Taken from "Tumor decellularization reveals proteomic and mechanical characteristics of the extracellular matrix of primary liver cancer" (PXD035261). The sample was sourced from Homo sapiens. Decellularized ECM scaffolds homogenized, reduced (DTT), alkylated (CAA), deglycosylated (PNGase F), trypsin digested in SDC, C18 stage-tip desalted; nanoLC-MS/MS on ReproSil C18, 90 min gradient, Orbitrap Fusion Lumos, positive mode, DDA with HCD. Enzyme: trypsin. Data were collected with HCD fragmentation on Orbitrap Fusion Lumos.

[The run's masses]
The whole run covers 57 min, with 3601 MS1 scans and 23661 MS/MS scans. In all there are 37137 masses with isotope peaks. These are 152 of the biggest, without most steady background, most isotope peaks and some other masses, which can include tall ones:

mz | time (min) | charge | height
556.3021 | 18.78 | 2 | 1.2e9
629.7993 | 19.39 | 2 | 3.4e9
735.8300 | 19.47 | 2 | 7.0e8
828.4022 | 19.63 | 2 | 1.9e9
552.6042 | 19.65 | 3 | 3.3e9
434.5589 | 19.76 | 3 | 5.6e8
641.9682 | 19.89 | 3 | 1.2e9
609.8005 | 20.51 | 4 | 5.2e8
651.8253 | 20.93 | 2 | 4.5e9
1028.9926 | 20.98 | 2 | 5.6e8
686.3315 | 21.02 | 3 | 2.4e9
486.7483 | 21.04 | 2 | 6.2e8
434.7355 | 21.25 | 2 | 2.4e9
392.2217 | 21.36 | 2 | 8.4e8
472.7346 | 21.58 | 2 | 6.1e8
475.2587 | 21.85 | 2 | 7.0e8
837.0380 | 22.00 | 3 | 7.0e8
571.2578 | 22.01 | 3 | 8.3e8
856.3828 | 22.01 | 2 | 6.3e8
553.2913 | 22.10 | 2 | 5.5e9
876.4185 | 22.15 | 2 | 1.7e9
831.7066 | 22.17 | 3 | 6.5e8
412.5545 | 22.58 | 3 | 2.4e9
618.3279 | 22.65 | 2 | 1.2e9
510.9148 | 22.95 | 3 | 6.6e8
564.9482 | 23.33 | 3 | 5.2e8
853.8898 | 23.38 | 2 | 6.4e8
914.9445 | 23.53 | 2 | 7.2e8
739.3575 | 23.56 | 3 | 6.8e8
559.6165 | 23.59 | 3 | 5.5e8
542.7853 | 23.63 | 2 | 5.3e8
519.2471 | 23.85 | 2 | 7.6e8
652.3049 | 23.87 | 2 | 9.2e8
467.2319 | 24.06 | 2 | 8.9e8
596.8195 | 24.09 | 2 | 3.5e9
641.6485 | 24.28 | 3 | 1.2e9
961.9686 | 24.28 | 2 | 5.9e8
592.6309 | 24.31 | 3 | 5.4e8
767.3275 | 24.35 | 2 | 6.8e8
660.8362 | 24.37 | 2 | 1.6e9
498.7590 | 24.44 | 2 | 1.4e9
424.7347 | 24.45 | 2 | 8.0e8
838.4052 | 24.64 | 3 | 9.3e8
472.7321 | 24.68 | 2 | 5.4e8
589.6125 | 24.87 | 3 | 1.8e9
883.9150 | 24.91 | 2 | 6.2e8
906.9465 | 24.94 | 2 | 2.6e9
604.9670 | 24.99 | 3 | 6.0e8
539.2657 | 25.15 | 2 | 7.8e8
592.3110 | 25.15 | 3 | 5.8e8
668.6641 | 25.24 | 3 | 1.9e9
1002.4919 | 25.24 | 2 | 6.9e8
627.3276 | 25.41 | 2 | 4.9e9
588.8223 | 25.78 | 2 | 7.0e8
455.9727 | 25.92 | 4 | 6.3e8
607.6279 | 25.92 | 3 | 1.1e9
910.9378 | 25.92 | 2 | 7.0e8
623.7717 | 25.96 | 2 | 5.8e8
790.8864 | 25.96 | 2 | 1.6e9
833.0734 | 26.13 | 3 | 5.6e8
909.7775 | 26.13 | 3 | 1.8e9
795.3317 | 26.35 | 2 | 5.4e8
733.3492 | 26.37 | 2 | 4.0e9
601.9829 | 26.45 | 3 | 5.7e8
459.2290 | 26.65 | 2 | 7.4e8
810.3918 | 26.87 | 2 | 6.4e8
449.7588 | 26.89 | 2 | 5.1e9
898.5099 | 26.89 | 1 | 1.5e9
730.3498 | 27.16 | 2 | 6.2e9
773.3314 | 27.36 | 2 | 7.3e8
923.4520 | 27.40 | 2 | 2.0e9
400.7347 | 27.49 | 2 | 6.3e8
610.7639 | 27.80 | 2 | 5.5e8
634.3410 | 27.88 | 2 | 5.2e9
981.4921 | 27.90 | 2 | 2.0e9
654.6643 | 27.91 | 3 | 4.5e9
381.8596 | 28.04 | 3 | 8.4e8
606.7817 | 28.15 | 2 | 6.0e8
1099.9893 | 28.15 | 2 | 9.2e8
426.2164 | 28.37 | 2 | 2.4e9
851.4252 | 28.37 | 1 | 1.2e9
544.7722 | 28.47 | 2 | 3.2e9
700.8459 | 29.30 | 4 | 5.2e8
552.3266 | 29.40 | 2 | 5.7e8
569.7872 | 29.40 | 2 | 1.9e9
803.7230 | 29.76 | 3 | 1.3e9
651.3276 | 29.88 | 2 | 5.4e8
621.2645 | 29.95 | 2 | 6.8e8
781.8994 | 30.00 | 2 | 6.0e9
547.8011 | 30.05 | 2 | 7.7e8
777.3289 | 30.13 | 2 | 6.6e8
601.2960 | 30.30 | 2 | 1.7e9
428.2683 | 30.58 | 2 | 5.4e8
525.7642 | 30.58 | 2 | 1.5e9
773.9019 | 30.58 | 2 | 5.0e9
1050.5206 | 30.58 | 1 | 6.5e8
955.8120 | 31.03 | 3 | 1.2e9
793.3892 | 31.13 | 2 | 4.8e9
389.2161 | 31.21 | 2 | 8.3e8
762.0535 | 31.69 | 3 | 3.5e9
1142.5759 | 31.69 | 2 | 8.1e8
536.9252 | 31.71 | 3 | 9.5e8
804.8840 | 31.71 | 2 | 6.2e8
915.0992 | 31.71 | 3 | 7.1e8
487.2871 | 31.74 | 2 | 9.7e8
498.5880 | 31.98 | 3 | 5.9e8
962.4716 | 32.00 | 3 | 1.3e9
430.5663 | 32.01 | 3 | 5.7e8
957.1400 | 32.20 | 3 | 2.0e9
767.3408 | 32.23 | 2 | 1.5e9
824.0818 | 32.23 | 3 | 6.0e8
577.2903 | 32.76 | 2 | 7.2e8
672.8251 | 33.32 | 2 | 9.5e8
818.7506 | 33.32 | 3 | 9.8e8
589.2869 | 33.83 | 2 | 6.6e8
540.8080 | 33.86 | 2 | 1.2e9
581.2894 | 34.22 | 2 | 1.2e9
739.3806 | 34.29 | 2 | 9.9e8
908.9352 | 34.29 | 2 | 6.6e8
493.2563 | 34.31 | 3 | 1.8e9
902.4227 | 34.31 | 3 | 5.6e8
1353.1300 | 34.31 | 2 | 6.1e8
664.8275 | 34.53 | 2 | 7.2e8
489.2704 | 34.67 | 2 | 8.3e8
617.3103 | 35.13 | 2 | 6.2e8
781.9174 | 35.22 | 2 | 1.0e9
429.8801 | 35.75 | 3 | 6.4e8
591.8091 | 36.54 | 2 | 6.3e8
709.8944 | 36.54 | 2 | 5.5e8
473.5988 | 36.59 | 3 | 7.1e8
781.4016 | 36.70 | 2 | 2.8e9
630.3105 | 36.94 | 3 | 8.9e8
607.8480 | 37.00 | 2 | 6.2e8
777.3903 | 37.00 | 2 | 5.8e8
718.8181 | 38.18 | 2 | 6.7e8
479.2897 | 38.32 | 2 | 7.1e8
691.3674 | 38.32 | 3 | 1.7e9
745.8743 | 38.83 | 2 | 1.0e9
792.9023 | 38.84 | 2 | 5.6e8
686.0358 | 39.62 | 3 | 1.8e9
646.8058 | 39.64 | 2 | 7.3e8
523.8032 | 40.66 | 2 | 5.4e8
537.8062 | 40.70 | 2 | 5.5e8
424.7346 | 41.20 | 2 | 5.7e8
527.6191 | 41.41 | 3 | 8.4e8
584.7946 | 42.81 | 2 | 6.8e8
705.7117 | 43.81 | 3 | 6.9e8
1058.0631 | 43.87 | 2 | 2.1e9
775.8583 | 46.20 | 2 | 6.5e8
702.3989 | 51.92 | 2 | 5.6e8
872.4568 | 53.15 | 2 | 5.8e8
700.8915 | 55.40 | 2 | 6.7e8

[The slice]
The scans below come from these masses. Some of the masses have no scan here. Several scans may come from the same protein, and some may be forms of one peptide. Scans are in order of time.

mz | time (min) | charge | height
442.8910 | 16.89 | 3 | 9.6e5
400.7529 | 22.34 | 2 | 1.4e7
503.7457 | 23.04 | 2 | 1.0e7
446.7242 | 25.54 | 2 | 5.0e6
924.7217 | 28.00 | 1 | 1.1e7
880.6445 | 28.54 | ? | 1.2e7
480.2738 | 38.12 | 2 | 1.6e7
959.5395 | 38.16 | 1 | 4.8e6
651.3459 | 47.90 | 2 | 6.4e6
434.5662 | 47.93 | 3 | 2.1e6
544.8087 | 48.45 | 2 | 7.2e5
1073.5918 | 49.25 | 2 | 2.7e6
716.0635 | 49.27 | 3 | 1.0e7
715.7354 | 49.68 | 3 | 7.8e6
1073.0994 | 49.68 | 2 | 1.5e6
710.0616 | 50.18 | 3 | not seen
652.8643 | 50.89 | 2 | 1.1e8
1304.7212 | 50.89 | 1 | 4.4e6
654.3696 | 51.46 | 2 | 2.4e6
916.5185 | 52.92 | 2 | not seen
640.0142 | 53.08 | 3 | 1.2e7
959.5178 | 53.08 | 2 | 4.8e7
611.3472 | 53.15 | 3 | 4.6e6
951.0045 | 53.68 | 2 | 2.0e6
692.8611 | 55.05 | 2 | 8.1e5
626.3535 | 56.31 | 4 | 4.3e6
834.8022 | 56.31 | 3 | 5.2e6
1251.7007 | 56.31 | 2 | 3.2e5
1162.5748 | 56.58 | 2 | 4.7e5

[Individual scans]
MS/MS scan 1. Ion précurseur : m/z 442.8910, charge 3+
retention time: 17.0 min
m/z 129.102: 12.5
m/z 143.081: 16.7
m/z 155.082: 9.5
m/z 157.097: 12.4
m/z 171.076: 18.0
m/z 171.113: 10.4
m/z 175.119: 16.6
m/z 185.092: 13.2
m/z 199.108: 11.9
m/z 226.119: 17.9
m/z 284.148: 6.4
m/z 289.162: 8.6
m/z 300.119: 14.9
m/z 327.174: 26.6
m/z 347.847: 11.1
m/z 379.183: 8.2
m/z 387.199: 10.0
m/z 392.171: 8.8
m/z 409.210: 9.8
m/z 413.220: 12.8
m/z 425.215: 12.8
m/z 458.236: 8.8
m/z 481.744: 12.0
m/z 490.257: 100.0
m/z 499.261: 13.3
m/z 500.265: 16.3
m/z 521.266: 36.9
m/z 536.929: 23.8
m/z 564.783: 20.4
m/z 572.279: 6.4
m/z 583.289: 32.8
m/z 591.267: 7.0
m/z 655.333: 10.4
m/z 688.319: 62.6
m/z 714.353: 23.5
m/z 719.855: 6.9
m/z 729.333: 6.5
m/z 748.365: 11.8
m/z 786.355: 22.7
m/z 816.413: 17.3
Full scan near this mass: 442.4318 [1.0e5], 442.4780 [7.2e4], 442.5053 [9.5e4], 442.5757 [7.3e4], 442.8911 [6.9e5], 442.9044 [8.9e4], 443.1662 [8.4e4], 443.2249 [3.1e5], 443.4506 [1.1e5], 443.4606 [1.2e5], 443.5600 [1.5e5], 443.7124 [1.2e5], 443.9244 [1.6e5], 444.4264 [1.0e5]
Fragment annotation: 175.119: y1; 392.171: y3; 591.267: y5; 688.319: y6; 816.413: y7; 521.266: y9++; 347.847: y9+++; 564.783: y10++; 409.210: y11+++; 199.108: b2; 171.113: a2
Candidate peptides:
1. TPSPQKPAQGC[Carbamidomethyl]R, probability 99%
From: C-C motif chemokine 21 (CCL21, O00585)

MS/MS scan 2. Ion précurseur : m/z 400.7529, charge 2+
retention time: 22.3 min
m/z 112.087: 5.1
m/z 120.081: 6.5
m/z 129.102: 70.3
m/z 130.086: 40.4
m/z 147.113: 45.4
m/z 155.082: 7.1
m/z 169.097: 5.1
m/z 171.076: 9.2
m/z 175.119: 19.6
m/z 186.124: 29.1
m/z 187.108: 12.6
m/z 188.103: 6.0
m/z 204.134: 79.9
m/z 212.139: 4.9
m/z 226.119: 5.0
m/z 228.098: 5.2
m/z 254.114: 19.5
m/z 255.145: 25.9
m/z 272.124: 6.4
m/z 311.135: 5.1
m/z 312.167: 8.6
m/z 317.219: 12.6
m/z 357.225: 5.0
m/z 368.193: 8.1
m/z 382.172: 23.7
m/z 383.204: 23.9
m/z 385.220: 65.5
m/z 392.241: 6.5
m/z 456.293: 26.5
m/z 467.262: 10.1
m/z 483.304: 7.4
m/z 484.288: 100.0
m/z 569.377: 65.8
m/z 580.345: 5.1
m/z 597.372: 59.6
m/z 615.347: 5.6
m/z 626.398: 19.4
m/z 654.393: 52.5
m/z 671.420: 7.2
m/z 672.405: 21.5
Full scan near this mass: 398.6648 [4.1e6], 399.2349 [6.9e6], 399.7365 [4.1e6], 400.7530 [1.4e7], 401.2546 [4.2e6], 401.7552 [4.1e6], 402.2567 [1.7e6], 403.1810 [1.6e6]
Fragment annotation: 147.113: y1; 204.134: y2; 317.219: y3; 385.220: b3; 484.288: b4; 597.372: b5; 654.393: b6; 129.102: y1-H2O; 130.086: y1-NH3; 186.124: y2-H2O; 187.108: y2-NH3; 368.193: b3-NH3; 467.262: b4-NH3; 580.345: b5-NH3; 357.225: a3; 456.293: a4; 569.377: a5; 626.398: a6; 392.241: precursor-NH3++; 112.087: immonium R-NH3
Candidate peptides:
1. RVEVLGK, probability 95%
From: CCN family member 5 (CCN5, O76076) (or a close relative)

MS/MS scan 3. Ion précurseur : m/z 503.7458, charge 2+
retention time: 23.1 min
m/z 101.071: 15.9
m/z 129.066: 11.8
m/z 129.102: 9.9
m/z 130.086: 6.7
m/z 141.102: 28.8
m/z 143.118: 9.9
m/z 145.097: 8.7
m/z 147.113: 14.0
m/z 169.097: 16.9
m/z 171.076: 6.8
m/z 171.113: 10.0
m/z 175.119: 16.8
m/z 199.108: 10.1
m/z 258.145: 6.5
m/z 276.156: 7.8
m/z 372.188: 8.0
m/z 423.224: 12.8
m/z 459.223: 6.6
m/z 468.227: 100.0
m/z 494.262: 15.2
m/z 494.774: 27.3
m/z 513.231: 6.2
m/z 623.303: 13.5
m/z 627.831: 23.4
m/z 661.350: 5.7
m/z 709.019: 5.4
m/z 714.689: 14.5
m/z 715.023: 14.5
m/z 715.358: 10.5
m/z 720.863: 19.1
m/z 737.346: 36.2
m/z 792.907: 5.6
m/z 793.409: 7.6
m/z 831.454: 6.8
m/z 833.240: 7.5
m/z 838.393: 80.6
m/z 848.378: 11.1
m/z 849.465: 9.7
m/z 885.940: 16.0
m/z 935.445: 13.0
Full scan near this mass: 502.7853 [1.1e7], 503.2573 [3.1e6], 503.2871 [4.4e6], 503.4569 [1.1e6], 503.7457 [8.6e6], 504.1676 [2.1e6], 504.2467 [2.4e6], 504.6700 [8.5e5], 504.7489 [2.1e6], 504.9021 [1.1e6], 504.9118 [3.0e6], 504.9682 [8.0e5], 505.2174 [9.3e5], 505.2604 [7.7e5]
Fragment annotation: 147.113: y1; 276.156: y2; 423.224: y3; 494.262: y4; 623.303: y5; 737.346: y6; 838.393: y7; 935.445: y8; 468.227: y8++; 169.097: b2; 513.231: b5; 129.102: y1-H2O; 130.086: y1-NH3; 258.145: y2-H2O; 459.223: y8-H2O++; 141.102: a2; 171.113: int(PT-CO); 199.108: int(PT)
Candidate peptides:
1. APTNEAFEK, probability 99%
From: Periostin (POSTN, Q15063) (or a close relative)

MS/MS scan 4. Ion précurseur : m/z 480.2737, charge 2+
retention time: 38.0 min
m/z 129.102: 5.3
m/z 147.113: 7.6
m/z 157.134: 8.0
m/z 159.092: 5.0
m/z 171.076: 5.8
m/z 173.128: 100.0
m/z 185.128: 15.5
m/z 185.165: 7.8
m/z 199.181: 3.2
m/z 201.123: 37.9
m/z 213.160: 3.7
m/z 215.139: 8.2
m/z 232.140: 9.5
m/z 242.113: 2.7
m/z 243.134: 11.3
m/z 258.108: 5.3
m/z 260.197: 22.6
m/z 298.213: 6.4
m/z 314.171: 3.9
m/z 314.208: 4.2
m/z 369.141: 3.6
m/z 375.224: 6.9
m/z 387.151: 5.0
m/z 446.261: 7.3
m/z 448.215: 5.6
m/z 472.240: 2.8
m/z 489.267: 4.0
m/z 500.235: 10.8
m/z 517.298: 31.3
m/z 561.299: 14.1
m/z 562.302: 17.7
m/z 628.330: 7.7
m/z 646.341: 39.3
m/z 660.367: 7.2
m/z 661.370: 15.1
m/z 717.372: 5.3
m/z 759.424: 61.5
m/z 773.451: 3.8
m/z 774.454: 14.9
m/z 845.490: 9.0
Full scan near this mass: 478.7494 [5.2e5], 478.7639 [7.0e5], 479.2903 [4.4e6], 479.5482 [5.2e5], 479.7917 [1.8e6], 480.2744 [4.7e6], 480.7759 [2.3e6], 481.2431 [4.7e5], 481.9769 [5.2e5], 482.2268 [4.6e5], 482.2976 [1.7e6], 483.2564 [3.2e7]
Fragment annotation: 147.113: y1; 260.197: y2; 375.224: y3; 446.261: y4; 517.298: y5; 646.341: y6; 759.424: y7; 201.123: b2; 314.208: b3; 129.102: y1-H2O; 628.330: y6-H2O; 173.128: a2; 215.139: int(LE-CO); 243.134: int(LE); 258.108: int(AAD); 314.171: int(LEA); 387.151: int(EAAD)
Candidate peptides:
1. SLLEAADLK, probability 99%
From: Periostin (POSTN, Q15063)

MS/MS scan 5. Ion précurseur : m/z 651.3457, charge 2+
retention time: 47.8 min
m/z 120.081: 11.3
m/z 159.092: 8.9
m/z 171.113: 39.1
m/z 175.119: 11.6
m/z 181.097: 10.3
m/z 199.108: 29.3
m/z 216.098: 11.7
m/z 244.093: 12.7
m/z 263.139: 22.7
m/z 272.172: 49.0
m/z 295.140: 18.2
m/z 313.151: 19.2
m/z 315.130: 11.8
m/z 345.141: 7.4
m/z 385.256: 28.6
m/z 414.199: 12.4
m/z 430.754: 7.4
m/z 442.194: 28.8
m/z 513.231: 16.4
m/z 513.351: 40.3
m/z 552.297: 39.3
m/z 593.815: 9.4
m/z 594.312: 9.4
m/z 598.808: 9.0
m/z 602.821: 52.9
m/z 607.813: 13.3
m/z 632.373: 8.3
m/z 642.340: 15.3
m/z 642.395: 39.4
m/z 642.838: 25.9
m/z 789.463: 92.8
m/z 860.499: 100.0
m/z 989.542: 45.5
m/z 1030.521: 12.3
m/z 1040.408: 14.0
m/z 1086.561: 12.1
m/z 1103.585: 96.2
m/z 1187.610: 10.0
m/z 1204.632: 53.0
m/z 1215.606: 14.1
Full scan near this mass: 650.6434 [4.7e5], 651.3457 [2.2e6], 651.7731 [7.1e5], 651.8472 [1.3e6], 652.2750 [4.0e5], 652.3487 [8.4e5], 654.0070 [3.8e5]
Fragment annotation: 175.119: y1; 272.172: y2; 385.256: y3; 513.351: y4; 642.395: y5; 789.463: y6; 860.499: y7; 430.754: y7++; 989.542: y8; 1103.585: y9; 552.297: y9++; 1204.632: y10; 602.821: y10++; 199.108: b2; 313.151: b3; 442.194: b4; 513.231: b5; 1030.521: b9; 1086.561: y9-NH3; 1187.610: y10-NH3; 593.815: y10-H2O++; 594.312: y10-NH3++; 181.097: b2-H2O; 295.140: b3-H2O; 171.113: a2; 414.199: a4; 642.340: precursor-H2O++; 642.838: precursor-NH3++; 216.098: int(TN); 244.093: int(NE); 315.130: int(NEA); 345.141: int(TNE); 120.081: immonium F
Candidate peptides:
1. PTNEAFEKLPR, probability 99%
From: Periostin (POSTN, Q15063)

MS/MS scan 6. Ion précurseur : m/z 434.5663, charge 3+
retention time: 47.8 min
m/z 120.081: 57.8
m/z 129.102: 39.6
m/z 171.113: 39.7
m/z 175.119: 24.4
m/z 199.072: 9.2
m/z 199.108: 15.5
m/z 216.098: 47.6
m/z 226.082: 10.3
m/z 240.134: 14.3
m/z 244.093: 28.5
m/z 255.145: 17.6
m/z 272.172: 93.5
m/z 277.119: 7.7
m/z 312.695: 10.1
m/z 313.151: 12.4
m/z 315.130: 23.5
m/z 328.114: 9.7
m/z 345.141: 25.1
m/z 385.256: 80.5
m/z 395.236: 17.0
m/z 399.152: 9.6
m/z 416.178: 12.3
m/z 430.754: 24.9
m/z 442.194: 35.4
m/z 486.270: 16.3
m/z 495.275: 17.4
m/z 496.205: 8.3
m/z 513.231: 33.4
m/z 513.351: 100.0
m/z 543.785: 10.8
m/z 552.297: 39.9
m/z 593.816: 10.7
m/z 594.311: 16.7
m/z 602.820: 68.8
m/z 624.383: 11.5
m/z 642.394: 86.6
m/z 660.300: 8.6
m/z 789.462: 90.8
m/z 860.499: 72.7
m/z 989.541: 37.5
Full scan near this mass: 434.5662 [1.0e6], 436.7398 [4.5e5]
Same neutral mass as scan 5, in a different charge state and at about the same time. Recurring here: that scan's y4, y5, y6, y7, y7++, y8, y9++ and y10++.
Fragment annotation: 175.119: y1; 272.172: y2; 385.256: y3; 513.351: y4; 642.394: y5; 789.462: y6; 395.236: y6++; 860.499: y7; 430.754: y7++; 989.541: y8; 495.275: y8++; 552.297: y9++; 602.820: y10++; 199.108: b2; 313.151: b3; 442.194: b4; 513.231: b5; 660.300: b6; 255.145: y2-NH3; 624.383: y5-H2O; 312.695: y5-H2O++; 486.270: y8-H2O++; 543.785: y9-NH3++; 593.816: y10-H2O++; 594.311: y10-NH3++; 496.205: b5-NH3; 171.113: a2; 216.098: int(TN); 226.082: int(NE-H2O); 244.093: int(NE); 277.119: int(FE); 315.130: int(NEA); 345.141: int(TNE); 416.178: int(TNEA); 120.081: immonium F
Candidate peptides:
1. PTNEAFEKLPR, probability 99%
From: Periostin (POSTN, Q15063)

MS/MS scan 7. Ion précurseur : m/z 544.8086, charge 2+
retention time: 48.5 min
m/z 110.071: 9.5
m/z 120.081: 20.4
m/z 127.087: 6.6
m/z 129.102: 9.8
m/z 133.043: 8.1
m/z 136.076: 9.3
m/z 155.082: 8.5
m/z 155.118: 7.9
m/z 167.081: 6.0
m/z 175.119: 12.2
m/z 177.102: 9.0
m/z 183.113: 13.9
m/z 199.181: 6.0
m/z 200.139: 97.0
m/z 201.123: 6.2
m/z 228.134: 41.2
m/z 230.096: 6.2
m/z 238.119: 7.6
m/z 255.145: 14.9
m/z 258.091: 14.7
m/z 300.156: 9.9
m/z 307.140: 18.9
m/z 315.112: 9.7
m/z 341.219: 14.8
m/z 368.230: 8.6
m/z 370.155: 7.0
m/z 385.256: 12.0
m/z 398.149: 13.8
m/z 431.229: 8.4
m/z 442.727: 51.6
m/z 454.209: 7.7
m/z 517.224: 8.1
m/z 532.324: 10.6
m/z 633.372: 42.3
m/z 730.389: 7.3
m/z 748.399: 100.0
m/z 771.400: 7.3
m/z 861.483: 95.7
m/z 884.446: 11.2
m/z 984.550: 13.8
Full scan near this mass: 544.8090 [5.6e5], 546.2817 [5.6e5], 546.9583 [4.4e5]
Fragment annotation: 175.119: y1; 385.256: y3; 532.324: y4; 633.372: y5; 748.399: y6; 861.483: y7; 228.134: b2; 341.219: b3; 368.230: y3-NH3; 730.389: y6-H2O; 200.139: a2; 120.081: immonium F
Candidate peptides:
1. NLIDTFPLR, probability 99%
From: Sushi repeat-containing protein SRPX (SRPX, P78539)

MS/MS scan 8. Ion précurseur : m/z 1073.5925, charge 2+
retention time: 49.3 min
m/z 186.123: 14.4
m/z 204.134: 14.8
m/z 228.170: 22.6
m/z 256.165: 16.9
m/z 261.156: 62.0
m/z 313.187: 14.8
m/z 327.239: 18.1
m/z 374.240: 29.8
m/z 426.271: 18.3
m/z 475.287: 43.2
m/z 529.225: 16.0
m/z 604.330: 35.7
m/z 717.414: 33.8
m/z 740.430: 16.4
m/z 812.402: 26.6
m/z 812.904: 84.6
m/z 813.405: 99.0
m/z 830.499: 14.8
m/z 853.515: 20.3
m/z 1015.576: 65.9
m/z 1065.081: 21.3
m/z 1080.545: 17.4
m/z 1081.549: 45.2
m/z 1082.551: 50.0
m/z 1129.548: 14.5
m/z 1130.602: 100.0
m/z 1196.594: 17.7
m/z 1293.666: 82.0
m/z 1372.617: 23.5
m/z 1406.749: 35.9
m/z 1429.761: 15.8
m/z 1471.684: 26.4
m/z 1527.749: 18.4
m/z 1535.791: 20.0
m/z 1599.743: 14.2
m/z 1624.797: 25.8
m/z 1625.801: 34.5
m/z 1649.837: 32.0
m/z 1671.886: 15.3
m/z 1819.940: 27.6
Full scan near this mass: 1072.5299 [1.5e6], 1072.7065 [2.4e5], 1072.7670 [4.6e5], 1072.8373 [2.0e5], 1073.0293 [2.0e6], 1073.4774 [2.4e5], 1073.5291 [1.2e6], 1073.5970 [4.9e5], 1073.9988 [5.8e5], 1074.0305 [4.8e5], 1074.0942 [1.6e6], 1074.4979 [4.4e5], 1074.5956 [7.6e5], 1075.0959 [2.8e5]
Fragment annotation: 204.134: y2; 261.156: y3; 374.240: y4; 475.287: y5; 604.330: y6; 717.414: y7; 830.499: y8; 1015.576: y10; 1130.602: y11; 1293.666: y12; 1406.749: y13; 1535.791: y14; 1649.837: y15; 1819.940: y17; 228.170: b2; 327.239: b3; 740.430: b7; 853.515: b8; 1429.761: b13; 1671.886: b15; 186.123: y2-H2O; 1065.081: precursor-NH3++
Candidate peptides:
1. VKVGLNELYN[Deamidated]GQILETIGGK, probability 99%
From: Periostin (POSTN, Q15063)

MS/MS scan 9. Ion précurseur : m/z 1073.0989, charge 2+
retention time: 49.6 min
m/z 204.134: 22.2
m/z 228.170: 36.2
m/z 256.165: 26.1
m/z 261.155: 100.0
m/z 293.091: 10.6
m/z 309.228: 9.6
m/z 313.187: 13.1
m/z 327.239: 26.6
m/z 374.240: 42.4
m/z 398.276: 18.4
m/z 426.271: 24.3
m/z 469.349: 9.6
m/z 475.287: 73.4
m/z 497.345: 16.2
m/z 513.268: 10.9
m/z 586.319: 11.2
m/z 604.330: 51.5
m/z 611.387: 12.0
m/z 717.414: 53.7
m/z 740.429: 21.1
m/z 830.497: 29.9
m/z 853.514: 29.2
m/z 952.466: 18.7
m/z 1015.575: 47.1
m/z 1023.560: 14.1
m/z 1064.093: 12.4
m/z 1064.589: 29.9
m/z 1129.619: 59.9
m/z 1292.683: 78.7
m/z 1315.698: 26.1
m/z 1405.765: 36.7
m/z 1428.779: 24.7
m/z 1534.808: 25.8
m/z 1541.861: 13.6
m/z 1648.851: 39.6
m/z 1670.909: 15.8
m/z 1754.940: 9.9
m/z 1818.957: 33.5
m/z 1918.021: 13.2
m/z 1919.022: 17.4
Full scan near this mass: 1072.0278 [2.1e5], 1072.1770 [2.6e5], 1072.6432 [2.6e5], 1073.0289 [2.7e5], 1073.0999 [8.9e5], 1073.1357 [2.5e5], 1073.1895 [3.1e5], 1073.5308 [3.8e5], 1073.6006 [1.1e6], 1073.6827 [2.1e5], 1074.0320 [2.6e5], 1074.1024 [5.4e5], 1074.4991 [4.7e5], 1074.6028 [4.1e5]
Against scan 8, the neutral mass is about 0.99 Da lighter. Recurring here: scan 8's y2, y3, y4, y5, y6, y7, y8 and y10. Shifted by that mass: scan 8's b13 to 1428.779, b15 to 1670.909, y11 to 1129.619, y12 to 1292.683, y13 to 1405.765.
Fragment annotation: 204.134: y2; 261.155: y3; 374.240: y4; 475.287: y5; 604.330: y6; 717.414: y7; 830.497: y8; 1015.575: y10; 1129.619: y11; 1292.683: y12; 1405.765: y13; 1534.808: y14; 1648.851: y15; 1818.957: y17; 1918.021: y18; 1023.560: y19++; 228.170: b2; 327.239: b3; 497.345: b5; 611.387: b6; 740.429: b7; 853.514: b8; 1315.698: b12; 1428.779: b13; 1541.861: b14; 1670.909: b15; 586.319: y6-H2O; 309.228: b3-H2O; 1754.940: b16-NH3; 469.349: a5; 1064.093: precursor-H2O++; 1064.589: precursor-NH3++; 398.276: int(KVGL); 1919.022: y18 13C
Candidate peptides:
1. VKVGLNELYNGQILETIGGK, probability 99%
From: Periostin (POSTN, Q15063)

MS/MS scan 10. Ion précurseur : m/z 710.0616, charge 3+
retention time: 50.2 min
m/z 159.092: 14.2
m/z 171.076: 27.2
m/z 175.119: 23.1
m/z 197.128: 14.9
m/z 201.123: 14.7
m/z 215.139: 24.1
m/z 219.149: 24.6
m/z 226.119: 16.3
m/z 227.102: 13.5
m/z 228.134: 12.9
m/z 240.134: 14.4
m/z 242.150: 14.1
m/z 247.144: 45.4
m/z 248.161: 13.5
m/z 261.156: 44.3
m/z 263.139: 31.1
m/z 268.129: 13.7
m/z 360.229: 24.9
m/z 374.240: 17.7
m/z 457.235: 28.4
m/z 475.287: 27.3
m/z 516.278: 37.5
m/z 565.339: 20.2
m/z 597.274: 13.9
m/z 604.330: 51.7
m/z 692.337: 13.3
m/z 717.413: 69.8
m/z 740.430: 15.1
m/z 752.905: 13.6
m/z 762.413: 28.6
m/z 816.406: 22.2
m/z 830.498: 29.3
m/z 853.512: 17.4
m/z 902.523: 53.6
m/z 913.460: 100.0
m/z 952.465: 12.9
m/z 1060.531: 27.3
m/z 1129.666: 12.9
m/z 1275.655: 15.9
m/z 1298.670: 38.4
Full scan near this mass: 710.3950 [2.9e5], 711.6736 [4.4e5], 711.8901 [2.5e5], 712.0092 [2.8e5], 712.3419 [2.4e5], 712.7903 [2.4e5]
Fragment annotation: 261.156: y3; 374.240: y4; 475.287: y5; 604.330: y6; 717.413: y7; 830.498: y8; 1275.655: y12; 740.430: b7; 853.512: b8; 1298.670: b12; 228.134: int(IGG)
Candidate peptides:
1. VKVGLNELYN[Ammonia-loss]GQILETIGGK, probability 25%
2. VKVGLNELYNGQ[Ammonia-loss]ILETIGGK, probability 15%
From: Periostin (POSTN, Q15063), if the peptide is right

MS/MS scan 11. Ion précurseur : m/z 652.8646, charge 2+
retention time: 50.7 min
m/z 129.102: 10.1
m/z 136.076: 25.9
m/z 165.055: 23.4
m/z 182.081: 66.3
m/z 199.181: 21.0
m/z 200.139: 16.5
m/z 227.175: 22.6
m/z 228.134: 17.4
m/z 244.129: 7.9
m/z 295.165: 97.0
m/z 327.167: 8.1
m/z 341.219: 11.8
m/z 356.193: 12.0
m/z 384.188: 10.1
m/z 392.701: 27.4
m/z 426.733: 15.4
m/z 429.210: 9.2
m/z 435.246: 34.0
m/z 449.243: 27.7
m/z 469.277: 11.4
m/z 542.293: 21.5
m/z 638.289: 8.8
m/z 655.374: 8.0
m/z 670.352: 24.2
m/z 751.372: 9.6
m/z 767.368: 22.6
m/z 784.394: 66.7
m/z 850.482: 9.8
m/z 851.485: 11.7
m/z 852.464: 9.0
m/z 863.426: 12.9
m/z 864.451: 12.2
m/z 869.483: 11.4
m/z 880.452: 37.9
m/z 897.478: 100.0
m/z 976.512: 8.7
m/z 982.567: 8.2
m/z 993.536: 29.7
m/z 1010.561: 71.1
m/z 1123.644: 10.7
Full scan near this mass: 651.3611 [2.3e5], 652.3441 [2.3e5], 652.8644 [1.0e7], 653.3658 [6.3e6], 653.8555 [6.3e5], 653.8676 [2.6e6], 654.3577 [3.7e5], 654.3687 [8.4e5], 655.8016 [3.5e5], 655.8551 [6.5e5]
Fragment annotation: 182.081: y1; 295.165: y2; 244.129: b2; 429.210: b4; 542.293: b5; 670.352: b6; 784.394: b7; 392.701: b7++; 897.478: b8; 449.243: b8++; 1010.561: b9; 1123.644: b10; 327.167: b6-NH3++; 767.368: b7-NH3; 384.188: b7-NH3++; 880.452: b8-NH3; 993.536: b9-NH3; 869.483: a8; 982.567: a9; 199.181: int(II-CO); 200.139: int(NI-CO); 227.175: int(II); 228.134: int(NI); 341.219: int(NII); 356.193: int(LQN); 469.277: int(LQNI); 136.076: immonium Y
Candidate peptides:
1. DKNALQNIILY, probability 99%
From: Periostin (POSTN, Q15063)

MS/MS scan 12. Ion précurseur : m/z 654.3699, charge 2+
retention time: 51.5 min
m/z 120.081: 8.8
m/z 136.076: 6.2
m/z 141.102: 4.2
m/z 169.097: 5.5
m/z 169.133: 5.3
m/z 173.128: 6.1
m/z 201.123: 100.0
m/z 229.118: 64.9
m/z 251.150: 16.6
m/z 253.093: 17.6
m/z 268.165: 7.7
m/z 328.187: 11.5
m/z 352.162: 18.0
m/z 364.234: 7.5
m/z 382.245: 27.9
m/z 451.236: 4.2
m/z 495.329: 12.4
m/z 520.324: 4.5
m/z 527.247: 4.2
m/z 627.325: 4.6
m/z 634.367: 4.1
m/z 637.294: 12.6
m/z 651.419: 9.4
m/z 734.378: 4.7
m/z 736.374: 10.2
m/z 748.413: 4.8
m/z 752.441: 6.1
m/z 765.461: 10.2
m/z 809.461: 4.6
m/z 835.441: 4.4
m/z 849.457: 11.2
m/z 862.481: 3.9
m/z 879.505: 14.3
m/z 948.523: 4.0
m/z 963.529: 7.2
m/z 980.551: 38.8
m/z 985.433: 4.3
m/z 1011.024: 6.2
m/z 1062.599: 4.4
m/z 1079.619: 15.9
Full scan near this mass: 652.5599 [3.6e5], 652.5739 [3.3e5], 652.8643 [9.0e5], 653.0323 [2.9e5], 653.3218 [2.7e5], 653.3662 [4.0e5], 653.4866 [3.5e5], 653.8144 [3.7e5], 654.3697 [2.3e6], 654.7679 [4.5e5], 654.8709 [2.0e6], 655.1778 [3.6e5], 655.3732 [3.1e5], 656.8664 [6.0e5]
Fragment annotation: 382.245: y3; 495.329: y4; 651.419: y6; 765.461: y7; 879.505: y8; 980.551: y9; 1079.619: y10; 229.118: b2; 328.187: b3; 364.234: y3-H2O; 862.481: y8-NH3; 963.529: y9-NH3; 1062.599: y10-NH3; 201.123: a2; 251.150: int(IH)
Candidate peptides:
1. DIVTNNGVIHLI, probability 99%
From: Periostin (POSTN, Q15063)

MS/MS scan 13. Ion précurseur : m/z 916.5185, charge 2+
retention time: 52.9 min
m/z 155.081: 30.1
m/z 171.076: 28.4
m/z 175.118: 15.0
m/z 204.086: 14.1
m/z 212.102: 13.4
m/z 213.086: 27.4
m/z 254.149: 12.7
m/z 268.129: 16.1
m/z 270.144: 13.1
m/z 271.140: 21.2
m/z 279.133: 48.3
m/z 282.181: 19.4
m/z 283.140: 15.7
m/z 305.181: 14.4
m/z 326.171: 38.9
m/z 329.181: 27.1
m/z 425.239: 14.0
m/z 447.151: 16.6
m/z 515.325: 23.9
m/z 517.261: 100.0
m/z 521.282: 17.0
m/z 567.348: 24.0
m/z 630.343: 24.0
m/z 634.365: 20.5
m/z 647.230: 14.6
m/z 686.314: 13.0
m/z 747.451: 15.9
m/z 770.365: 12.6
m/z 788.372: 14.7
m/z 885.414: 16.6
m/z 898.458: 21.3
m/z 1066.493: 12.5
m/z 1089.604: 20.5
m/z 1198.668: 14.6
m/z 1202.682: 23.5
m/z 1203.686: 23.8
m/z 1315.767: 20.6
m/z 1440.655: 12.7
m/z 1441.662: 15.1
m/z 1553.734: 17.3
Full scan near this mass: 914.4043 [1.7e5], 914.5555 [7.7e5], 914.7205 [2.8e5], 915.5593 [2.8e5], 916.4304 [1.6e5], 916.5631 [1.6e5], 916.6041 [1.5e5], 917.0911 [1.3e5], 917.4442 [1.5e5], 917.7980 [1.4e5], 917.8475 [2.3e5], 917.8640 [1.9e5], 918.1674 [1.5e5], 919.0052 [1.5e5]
Fragment annotation: 305.181: y3; 517.261: y5; 630.343: y6; 1198.668: y11; 271.140: b3; 521.282: b5; 634.365: b6; 747.451: b7; 1089.604: b10; 1202.682: b11; 1315.767: b12; 326.171: int(IPD); 1203.686: b11 13C
Candidate peptides:
1. NGVIHLIDQVLIPDSAK, probability 99%
From: Periostin (POSTN, Q15063)

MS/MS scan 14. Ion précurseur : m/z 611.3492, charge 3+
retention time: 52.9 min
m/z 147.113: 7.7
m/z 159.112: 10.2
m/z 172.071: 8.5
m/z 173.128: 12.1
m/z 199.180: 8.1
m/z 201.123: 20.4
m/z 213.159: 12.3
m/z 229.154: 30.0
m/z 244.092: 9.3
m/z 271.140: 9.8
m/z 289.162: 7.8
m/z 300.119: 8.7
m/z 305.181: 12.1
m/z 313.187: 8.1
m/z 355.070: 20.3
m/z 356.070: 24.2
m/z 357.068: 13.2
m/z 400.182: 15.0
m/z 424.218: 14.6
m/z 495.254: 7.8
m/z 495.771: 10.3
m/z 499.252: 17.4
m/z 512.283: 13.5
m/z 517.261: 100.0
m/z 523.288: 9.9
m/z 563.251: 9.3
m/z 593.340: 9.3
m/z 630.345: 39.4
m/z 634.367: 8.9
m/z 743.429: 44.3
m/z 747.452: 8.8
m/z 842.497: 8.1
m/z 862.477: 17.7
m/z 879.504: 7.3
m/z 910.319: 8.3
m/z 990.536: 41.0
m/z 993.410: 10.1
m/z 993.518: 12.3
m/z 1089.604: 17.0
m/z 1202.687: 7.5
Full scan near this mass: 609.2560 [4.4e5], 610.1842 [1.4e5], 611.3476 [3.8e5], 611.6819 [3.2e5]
Same neutral mass as scan 13, in a different charge state and at about the same time. The peaks in common include that scan's b3, b6, b7, b10, b11, y3, y5 and y6.
Fragment annotation: 147.113: y1; 305.181: y3; 517.261: y5; 630.345: y6; 743.429: y7; 842.497: y8; 172.071: b2; 271.140: b3; 634.367: b6; 747.452: b7; 862.477: b8; 990.536: b9; 495.771: b9++; 1089.604: b10; 1202.687: b11; 201.123: y2-NH3; 499.252: y5-H2O; 593.340: b11-NH3++; 213.159: int(VI); 244.092: int(DQ); 300.119: int(PDS)
Candidate peptides:
1. NGVIHLIDQVLIPDSAK, probability 99%
From: Periostin (POSTN, Q15063)

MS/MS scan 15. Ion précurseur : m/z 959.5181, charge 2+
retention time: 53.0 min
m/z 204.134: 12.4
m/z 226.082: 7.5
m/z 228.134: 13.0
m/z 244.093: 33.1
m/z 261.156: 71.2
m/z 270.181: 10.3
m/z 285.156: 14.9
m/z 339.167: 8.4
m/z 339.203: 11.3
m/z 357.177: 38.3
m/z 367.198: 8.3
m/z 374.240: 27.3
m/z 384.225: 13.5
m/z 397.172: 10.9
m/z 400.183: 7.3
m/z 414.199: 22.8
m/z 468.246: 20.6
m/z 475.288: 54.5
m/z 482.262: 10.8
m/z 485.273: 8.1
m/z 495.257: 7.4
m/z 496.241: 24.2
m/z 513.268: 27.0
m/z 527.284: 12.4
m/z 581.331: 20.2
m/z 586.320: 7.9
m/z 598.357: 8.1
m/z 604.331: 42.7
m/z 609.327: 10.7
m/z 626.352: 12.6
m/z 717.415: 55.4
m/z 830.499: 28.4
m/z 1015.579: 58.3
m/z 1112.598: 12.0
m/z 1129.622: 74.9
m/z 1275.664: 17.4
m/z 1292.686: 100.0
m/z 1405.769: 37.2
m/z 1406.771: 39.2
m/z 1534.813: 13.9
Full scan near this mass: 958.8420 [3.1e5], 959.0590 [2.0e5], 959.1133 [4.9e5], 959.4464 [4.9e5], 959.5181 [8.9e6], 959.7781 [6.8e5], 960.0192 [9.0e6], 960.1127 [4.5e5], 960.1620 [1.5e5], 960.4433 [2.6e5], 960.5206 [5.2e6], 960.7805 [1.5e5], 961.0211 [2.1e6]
Against scan 9, the neutral mass is about 227.16 Da lighter. The peaks in common include that scan's y6, y7, y8, y10, y11, y12, y13 and y14. Shifted by that mass: scan 9's b5 to 270.181 (b3 here), b6 to 384.225 (b4 here), b7 to 513.268 (b5 here), b8 to 626.352 (b6 here).
Fragment annotation: 204.134: y2; 261.156: y3; 374.240: y4; 475.288: y5; 604.331: y6; 717.415: y7; 830.499: y8; 1015.579: y10; 1129.622: y11; 1292.686: y12; 1405.769: y13; 1534.813: y14; 270.181: b3; 384.225: b4; 513.268: b5; 626.352: b6; 586.320: y6-H2O; 1112.598: y11-NH3; 1275.664: y12-NH3; 367.198: b4-NH3; 495.257: b5-H2O; 496.241: b5-NH3; 609.327: b6-NH3; 485.273: a5; 598.357: a6; 226.082: int(NE-H2O); 228.134: int(LN); 244.093: int(NE); 285.156: int(GLN); 339.167: int(LNE-H2O); 357.177: int(LNE); 414.199: int(GLNE); 1406.771: y13 13C
Candidate peptides:
1. VGLNELYNGQILETIGGK, probability 99%
From: Periostin (POSTN, Q15063)

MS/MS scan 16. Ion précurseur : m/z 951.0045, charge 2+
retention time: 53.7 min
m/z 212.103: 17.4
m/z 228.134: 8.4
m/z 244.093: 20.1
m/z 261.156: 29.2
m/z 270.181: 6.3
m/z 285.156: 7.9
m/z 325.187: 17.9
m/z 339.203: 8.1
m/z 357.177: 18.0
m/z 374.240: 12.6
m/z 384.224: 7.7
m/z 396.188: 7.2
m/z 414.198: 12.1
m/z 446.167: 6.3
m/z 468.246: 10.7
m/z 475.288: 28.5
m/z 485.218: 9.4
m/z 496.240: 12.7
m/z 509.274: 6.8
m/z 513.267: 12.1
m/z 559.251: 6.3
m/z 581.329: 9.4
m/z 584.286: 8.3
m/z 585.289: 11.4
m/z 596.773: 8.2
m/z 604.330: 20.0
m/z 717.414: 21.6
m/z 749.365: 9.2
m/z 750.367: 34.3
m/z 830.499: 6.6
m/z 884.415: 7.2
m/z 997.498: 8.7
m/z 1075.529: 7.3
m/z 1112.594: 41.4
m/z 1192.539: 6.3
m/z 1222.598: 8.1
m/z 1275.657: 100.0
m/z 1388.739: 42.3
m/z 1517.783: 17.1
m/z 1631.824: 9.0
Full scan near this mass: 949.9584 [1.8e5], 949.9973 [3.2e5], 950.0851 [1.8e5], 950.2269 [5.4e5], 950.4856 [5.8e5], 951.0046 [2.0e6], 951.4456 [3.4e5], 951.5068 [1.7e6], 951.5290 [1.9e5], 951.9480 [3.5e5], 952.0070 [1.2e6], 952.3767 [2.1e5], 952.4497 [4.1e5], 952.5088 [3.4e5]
Fragment annotation: 261.156: y3; 374.240: y4; 475.288: y5; 604.330: y6; 717.414: y7; 830.499: y8; 1112.594: y11; 1275.657: y12; 1388.739: y13; 1517.783: y14; 1631.824: y15; 270.181: b3; 384.224: b4; 513.267: b5; 496.240: b5-NH3; 228.134: int(LN); 244.093: int(NE); 285.156: int(GLN); 357.177: int(LNE); 396.188: int(N[Ammonia-loss]GQI); 414.198: int(GLNE); 446.167: int(YN[Ammonia-loss]GQ)
Candidate peptides:
1. VGLNELYN[Ammonia-loss]GQILETIGGK, probability 45%
2. VGLNELYNGQ[Ammonia-loss]ILETIGGK, probability 30%
From: Periostin (POSTN, Q15063), if the peptide is right

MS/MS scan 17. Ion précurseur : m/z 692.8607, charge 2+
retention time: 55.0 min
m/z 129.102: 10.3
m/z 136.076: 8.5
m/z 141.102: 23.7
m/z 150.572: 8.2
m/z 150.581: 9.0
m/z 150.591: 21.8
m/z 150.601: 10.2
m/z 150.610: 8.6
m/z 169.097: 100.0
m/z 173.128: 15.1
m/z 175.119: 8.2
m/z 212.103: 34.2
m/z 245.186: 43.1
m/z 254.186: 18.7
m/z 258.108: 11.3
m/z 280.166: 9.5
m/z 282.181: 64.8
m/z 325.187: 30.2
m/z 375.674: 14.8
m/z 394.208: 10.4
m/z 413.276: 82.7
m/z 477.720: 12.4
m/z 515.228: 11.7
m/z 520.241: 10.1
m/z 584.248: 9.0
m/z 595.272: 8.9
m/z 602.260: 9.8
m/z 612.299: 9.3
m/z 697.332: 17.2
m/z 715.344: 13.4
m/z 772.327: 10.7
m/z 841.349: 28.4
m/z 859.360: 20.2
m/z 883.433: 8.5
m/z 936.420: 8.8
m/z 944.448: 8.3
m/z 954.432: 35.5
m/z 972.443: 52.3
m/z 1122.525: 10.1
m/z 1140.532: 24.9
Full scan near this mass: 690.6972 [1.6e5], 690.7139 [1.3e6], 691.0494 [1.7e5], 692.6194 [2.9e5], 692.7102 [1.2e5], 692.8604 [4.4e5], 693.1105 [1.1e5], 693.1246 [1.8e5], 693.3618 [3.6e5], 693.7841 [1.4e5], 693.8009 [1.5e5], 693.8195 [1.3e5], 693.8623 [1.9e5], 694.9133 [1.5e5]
Fragment annotation: 245.186: y2; 413.276: y4; 258.108: b2; 612.299: b6; 772.327: b7; 859.360: b8; 972.443: b9; 1140.532: b11; 595.272: b6-NH3; 841.349: b8-H2O; 954.432: b9-H2O; 1122.525: b11-H2O; 944.448: a9; 282.181: int(IPA); 515.228: int(PSLGC[Carbamidomethyl]); 602.260: int(PSLGC[Carbamidomethyl]S)
Candidate peptides:
1. QEPSLGC[Carbamidomethyl]SIPAIL, probability 99%
From: C-C motif chemokine 21 (CCL21, O00585)

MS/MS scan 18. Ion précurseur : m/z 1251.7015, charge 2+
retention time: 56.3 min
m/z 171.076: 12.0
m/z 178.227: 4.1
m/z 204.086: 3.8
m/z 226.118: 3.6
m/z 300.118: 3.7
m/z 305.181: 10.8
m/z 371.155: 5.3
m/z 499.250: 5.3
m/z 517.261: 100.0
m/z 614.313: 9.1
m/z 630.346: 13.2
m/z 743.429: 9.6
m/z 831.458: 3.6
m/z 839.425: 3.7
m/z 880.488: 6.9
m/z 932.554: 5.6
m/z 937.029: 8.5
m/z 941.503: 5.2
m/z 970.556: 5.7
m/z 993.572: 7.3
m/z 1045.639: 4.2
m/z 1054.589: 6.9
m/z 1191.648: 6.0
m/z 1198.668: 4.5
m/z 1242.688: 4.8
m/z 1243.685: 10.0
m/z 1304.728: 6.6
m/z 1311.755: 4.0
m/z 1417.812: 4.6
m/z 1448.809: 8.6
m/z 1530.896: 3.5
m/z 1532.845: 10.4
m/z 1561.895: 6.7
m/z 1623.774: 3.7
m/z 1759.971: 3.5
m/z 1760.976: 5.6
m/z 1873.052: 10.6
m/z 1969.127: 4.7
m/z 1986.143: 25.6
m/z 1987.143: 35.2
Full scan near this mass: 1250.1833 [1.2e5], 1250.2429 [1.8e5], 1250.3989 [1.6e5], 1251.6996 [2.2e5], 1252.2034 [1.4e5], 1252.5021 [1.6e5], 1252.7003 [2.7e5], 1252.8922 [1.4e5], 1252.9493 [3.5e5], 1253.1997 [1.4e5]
Against scan 14, the neutral mass is about 670.36 Da heavier. Recurring here: that scan's y3, y5, y6 and y7. Moved by the same mass: that scan's b3 to 941.503 (b9 here), b6 to 1304.728 (b12 here), b7 to 1417.812 (b13 here), b8 to 1532.845 (b14 here), b10 to 1759.971 (b16 here).
Fragment annotation: 305.181: y3; 517.261: y5; 630.346: y6; 743.429: y7; 970.556: y9; 1198.668: y11; 1311.755: y12; 1448.809: y13; 1561.895: y14; 941.503: b9; 1054.589: b10; 1191.648: b11; 1304.728: b12; 1417.812: b13; 1532.845: b14; 1759.971: b16; 880.488: b16++; 1873.052: b17; 937.029: b17++; 1986.143: b18; 993.572: b18++; 499.250: y5-H2O; 226.118: b2-H2O; 1969.127: b18-NH3; 1242.688: precursor-H2O++; 300.118: int(PDS); 371.155: int(PDSA); 1760.976: b16 13C; 1987.143: b18 13C
Candidate peptides:
1. KDIVTNNGVIHLIDQVLIPDSAK, probability 90%
From: Periostin (POSTN, Q15063)

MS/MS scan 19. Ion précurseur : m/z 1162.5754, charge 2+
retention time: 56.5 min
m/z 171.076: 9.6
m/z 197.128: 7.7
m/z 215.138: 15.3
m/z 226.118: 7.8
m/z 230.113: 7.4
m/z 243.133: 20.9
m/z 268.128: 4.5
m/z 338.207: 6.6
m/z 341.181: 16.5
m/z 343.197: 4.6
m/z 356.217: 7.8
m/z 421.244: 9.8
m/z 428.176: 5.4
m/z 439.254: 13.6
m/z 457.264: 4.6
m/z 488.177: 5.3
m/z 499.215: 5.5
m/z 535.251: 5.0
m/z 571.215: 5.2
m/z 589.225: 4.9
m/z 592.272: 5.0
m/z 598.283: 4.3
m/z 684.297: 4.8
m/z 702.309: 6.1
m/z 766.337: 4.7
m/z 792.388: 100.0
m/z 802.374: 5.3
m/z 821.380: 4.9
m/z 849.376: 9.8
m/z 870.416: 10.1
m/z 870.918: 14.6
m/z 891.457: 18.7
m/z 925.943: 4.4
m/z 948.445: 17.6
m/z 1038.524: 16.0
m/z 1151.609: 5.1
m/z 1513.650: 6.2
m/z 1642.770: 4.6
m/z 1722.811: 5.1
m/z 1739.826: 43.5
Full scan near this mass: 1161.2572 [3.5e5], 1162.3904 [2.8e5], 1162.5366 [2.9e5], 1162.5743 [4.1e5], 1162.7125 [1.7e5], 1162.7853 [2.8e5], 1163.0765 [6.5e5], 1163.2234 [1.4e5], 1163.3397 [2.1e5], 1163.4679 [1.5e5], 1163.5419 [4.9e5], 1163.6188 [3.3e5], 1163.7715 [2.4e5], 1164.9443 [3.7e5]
Fragment annotation: 792.388: y7; 891.457: y8; 1038.524: y9; 1151.609: y10; 1642.770: y14; 1739.826: y15; 870.416: y15++; 243.133: b2; 356.217: b3; 457.264: b4; 1722.811: y15-NH3; 338.207: b3-H2O; 439.254: b4-H2O; 215.138: a2; 197.128: int(VP); 226.118: int(QP); 230.113: int(TQ); 343.197: int(LTQ); 428.176: int(PTND); 488.177: int(PGDW[Dioxidation]); 499.215: int(PTNDA); 589.225: int(PGDW[Dioxidation]T); 702.309: int(PGDW[Dioxidation]TL); 870.918: y15++ 13C
Candidate peptides:
1. ELLTQPGDW[Dioxidation]TLFVPTNDAFK, probability 35%
From: Periostin (POSTN, Q15063), if the peptide is right

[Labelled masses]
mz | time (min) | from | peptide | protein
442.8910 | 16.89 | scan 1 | TPSPQKPAQGC[Carbamidomethyl]R | CCL21
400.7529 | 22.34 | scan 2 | RVEVLGK | CCN5 (or a close relative)
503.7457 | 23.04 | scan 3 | APTNEAFEK | POSTN (or a close relative)
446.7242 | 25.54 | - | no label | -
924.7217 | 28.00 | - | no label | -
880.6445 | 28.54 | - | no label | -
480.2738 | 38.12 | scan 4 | SLLEAADLK | POSTN
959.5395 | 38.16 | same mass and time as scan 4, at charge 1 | SLLEAADLK | POSTN
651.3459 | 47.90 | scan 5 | PTNEAFEKLPR | POSTN
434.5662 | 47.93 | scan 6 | PTNEAFEKLPR | POSTN
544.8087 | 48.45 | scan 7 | NLIDTFPLR | SRPX
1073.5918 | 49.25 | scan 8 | VKVGLNELYN[Deamidated]GQILETIGGK | POSTN
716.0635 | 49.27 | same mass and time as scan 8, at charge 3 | VKVGLNELYN[Deamidated]GQILETIGGK | POSTN
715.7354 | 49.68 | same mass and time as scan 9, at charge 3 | VKVGLNELYNGQILETIGGK | POSTN
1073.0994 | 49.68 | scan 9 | VKVGLNELYNGQILETIGGK | POSTN
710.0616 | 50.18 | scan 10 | VKVGLNELYN[Ammonia-loss]GQILETIGGK (only a guess) | POSTN, if the peptide is right
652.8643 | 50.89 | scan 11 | DKNALQNIILY | POSTN
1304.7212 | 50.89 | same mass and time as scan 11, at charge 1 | DKNALQNIILY | POSTN
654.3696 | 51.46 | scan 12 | DIVTNNGVIHLI | POSTN
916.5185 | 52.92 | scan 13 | NGVIHLIDQVLIPDSAK | POSTN
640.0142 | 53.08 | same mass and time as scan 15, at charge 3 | VGLNELYNGQILETIGGK | POSTN
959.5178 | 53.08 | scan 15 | VGLNELYNGQILETIGGK | POSTN
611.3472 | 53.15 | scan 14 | NGVIHLIDQVLIPDSAK | POSTN
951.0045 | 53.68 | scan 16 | VGLNELYN[Ammonia-loss]GQILETIGGK (only a guess) | POSTN, if the peptide is right
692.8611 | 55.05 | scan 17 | QEPSLGC[Carbamidomethyl]SIPAIL | CCL21
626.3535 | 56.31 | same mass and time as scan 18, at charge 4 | KDIVTNNGVIHLIDQVLIPDSAK | POSTN
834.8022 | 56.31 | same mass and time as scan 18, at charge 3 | KDIVTNNGVIHLIDQVLIPDSAK | POSTN
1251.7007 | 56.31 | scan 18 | KDIVTNNGVIHLIDQVLIPDSAK | POSTN
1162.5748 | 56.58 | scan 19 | ELLTQPGDW[Dioxidation]TLFVPTNDAFK (only a guess) | POSTN, if the peptide is right

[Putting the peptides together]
- Scans 1 and 17: 2 peptides of C-C motif chemokine 21 (CCL21, O00585). These scans cover residues 51-63 and 93-104 of its 134 residues.
- Scans 3, 4, 5, 6, 8, 9, 11, 12, 13, 14, 15 and 18: 9 peptides of Periostin (POSTN, Q15063). These scans cover residues 273-284, 349-371, 436-455, 514-522 and 555-565 of its 836 residues. 1 of the peptides could also come from a close relative. Scans 10, 16 and 19 may belong here too.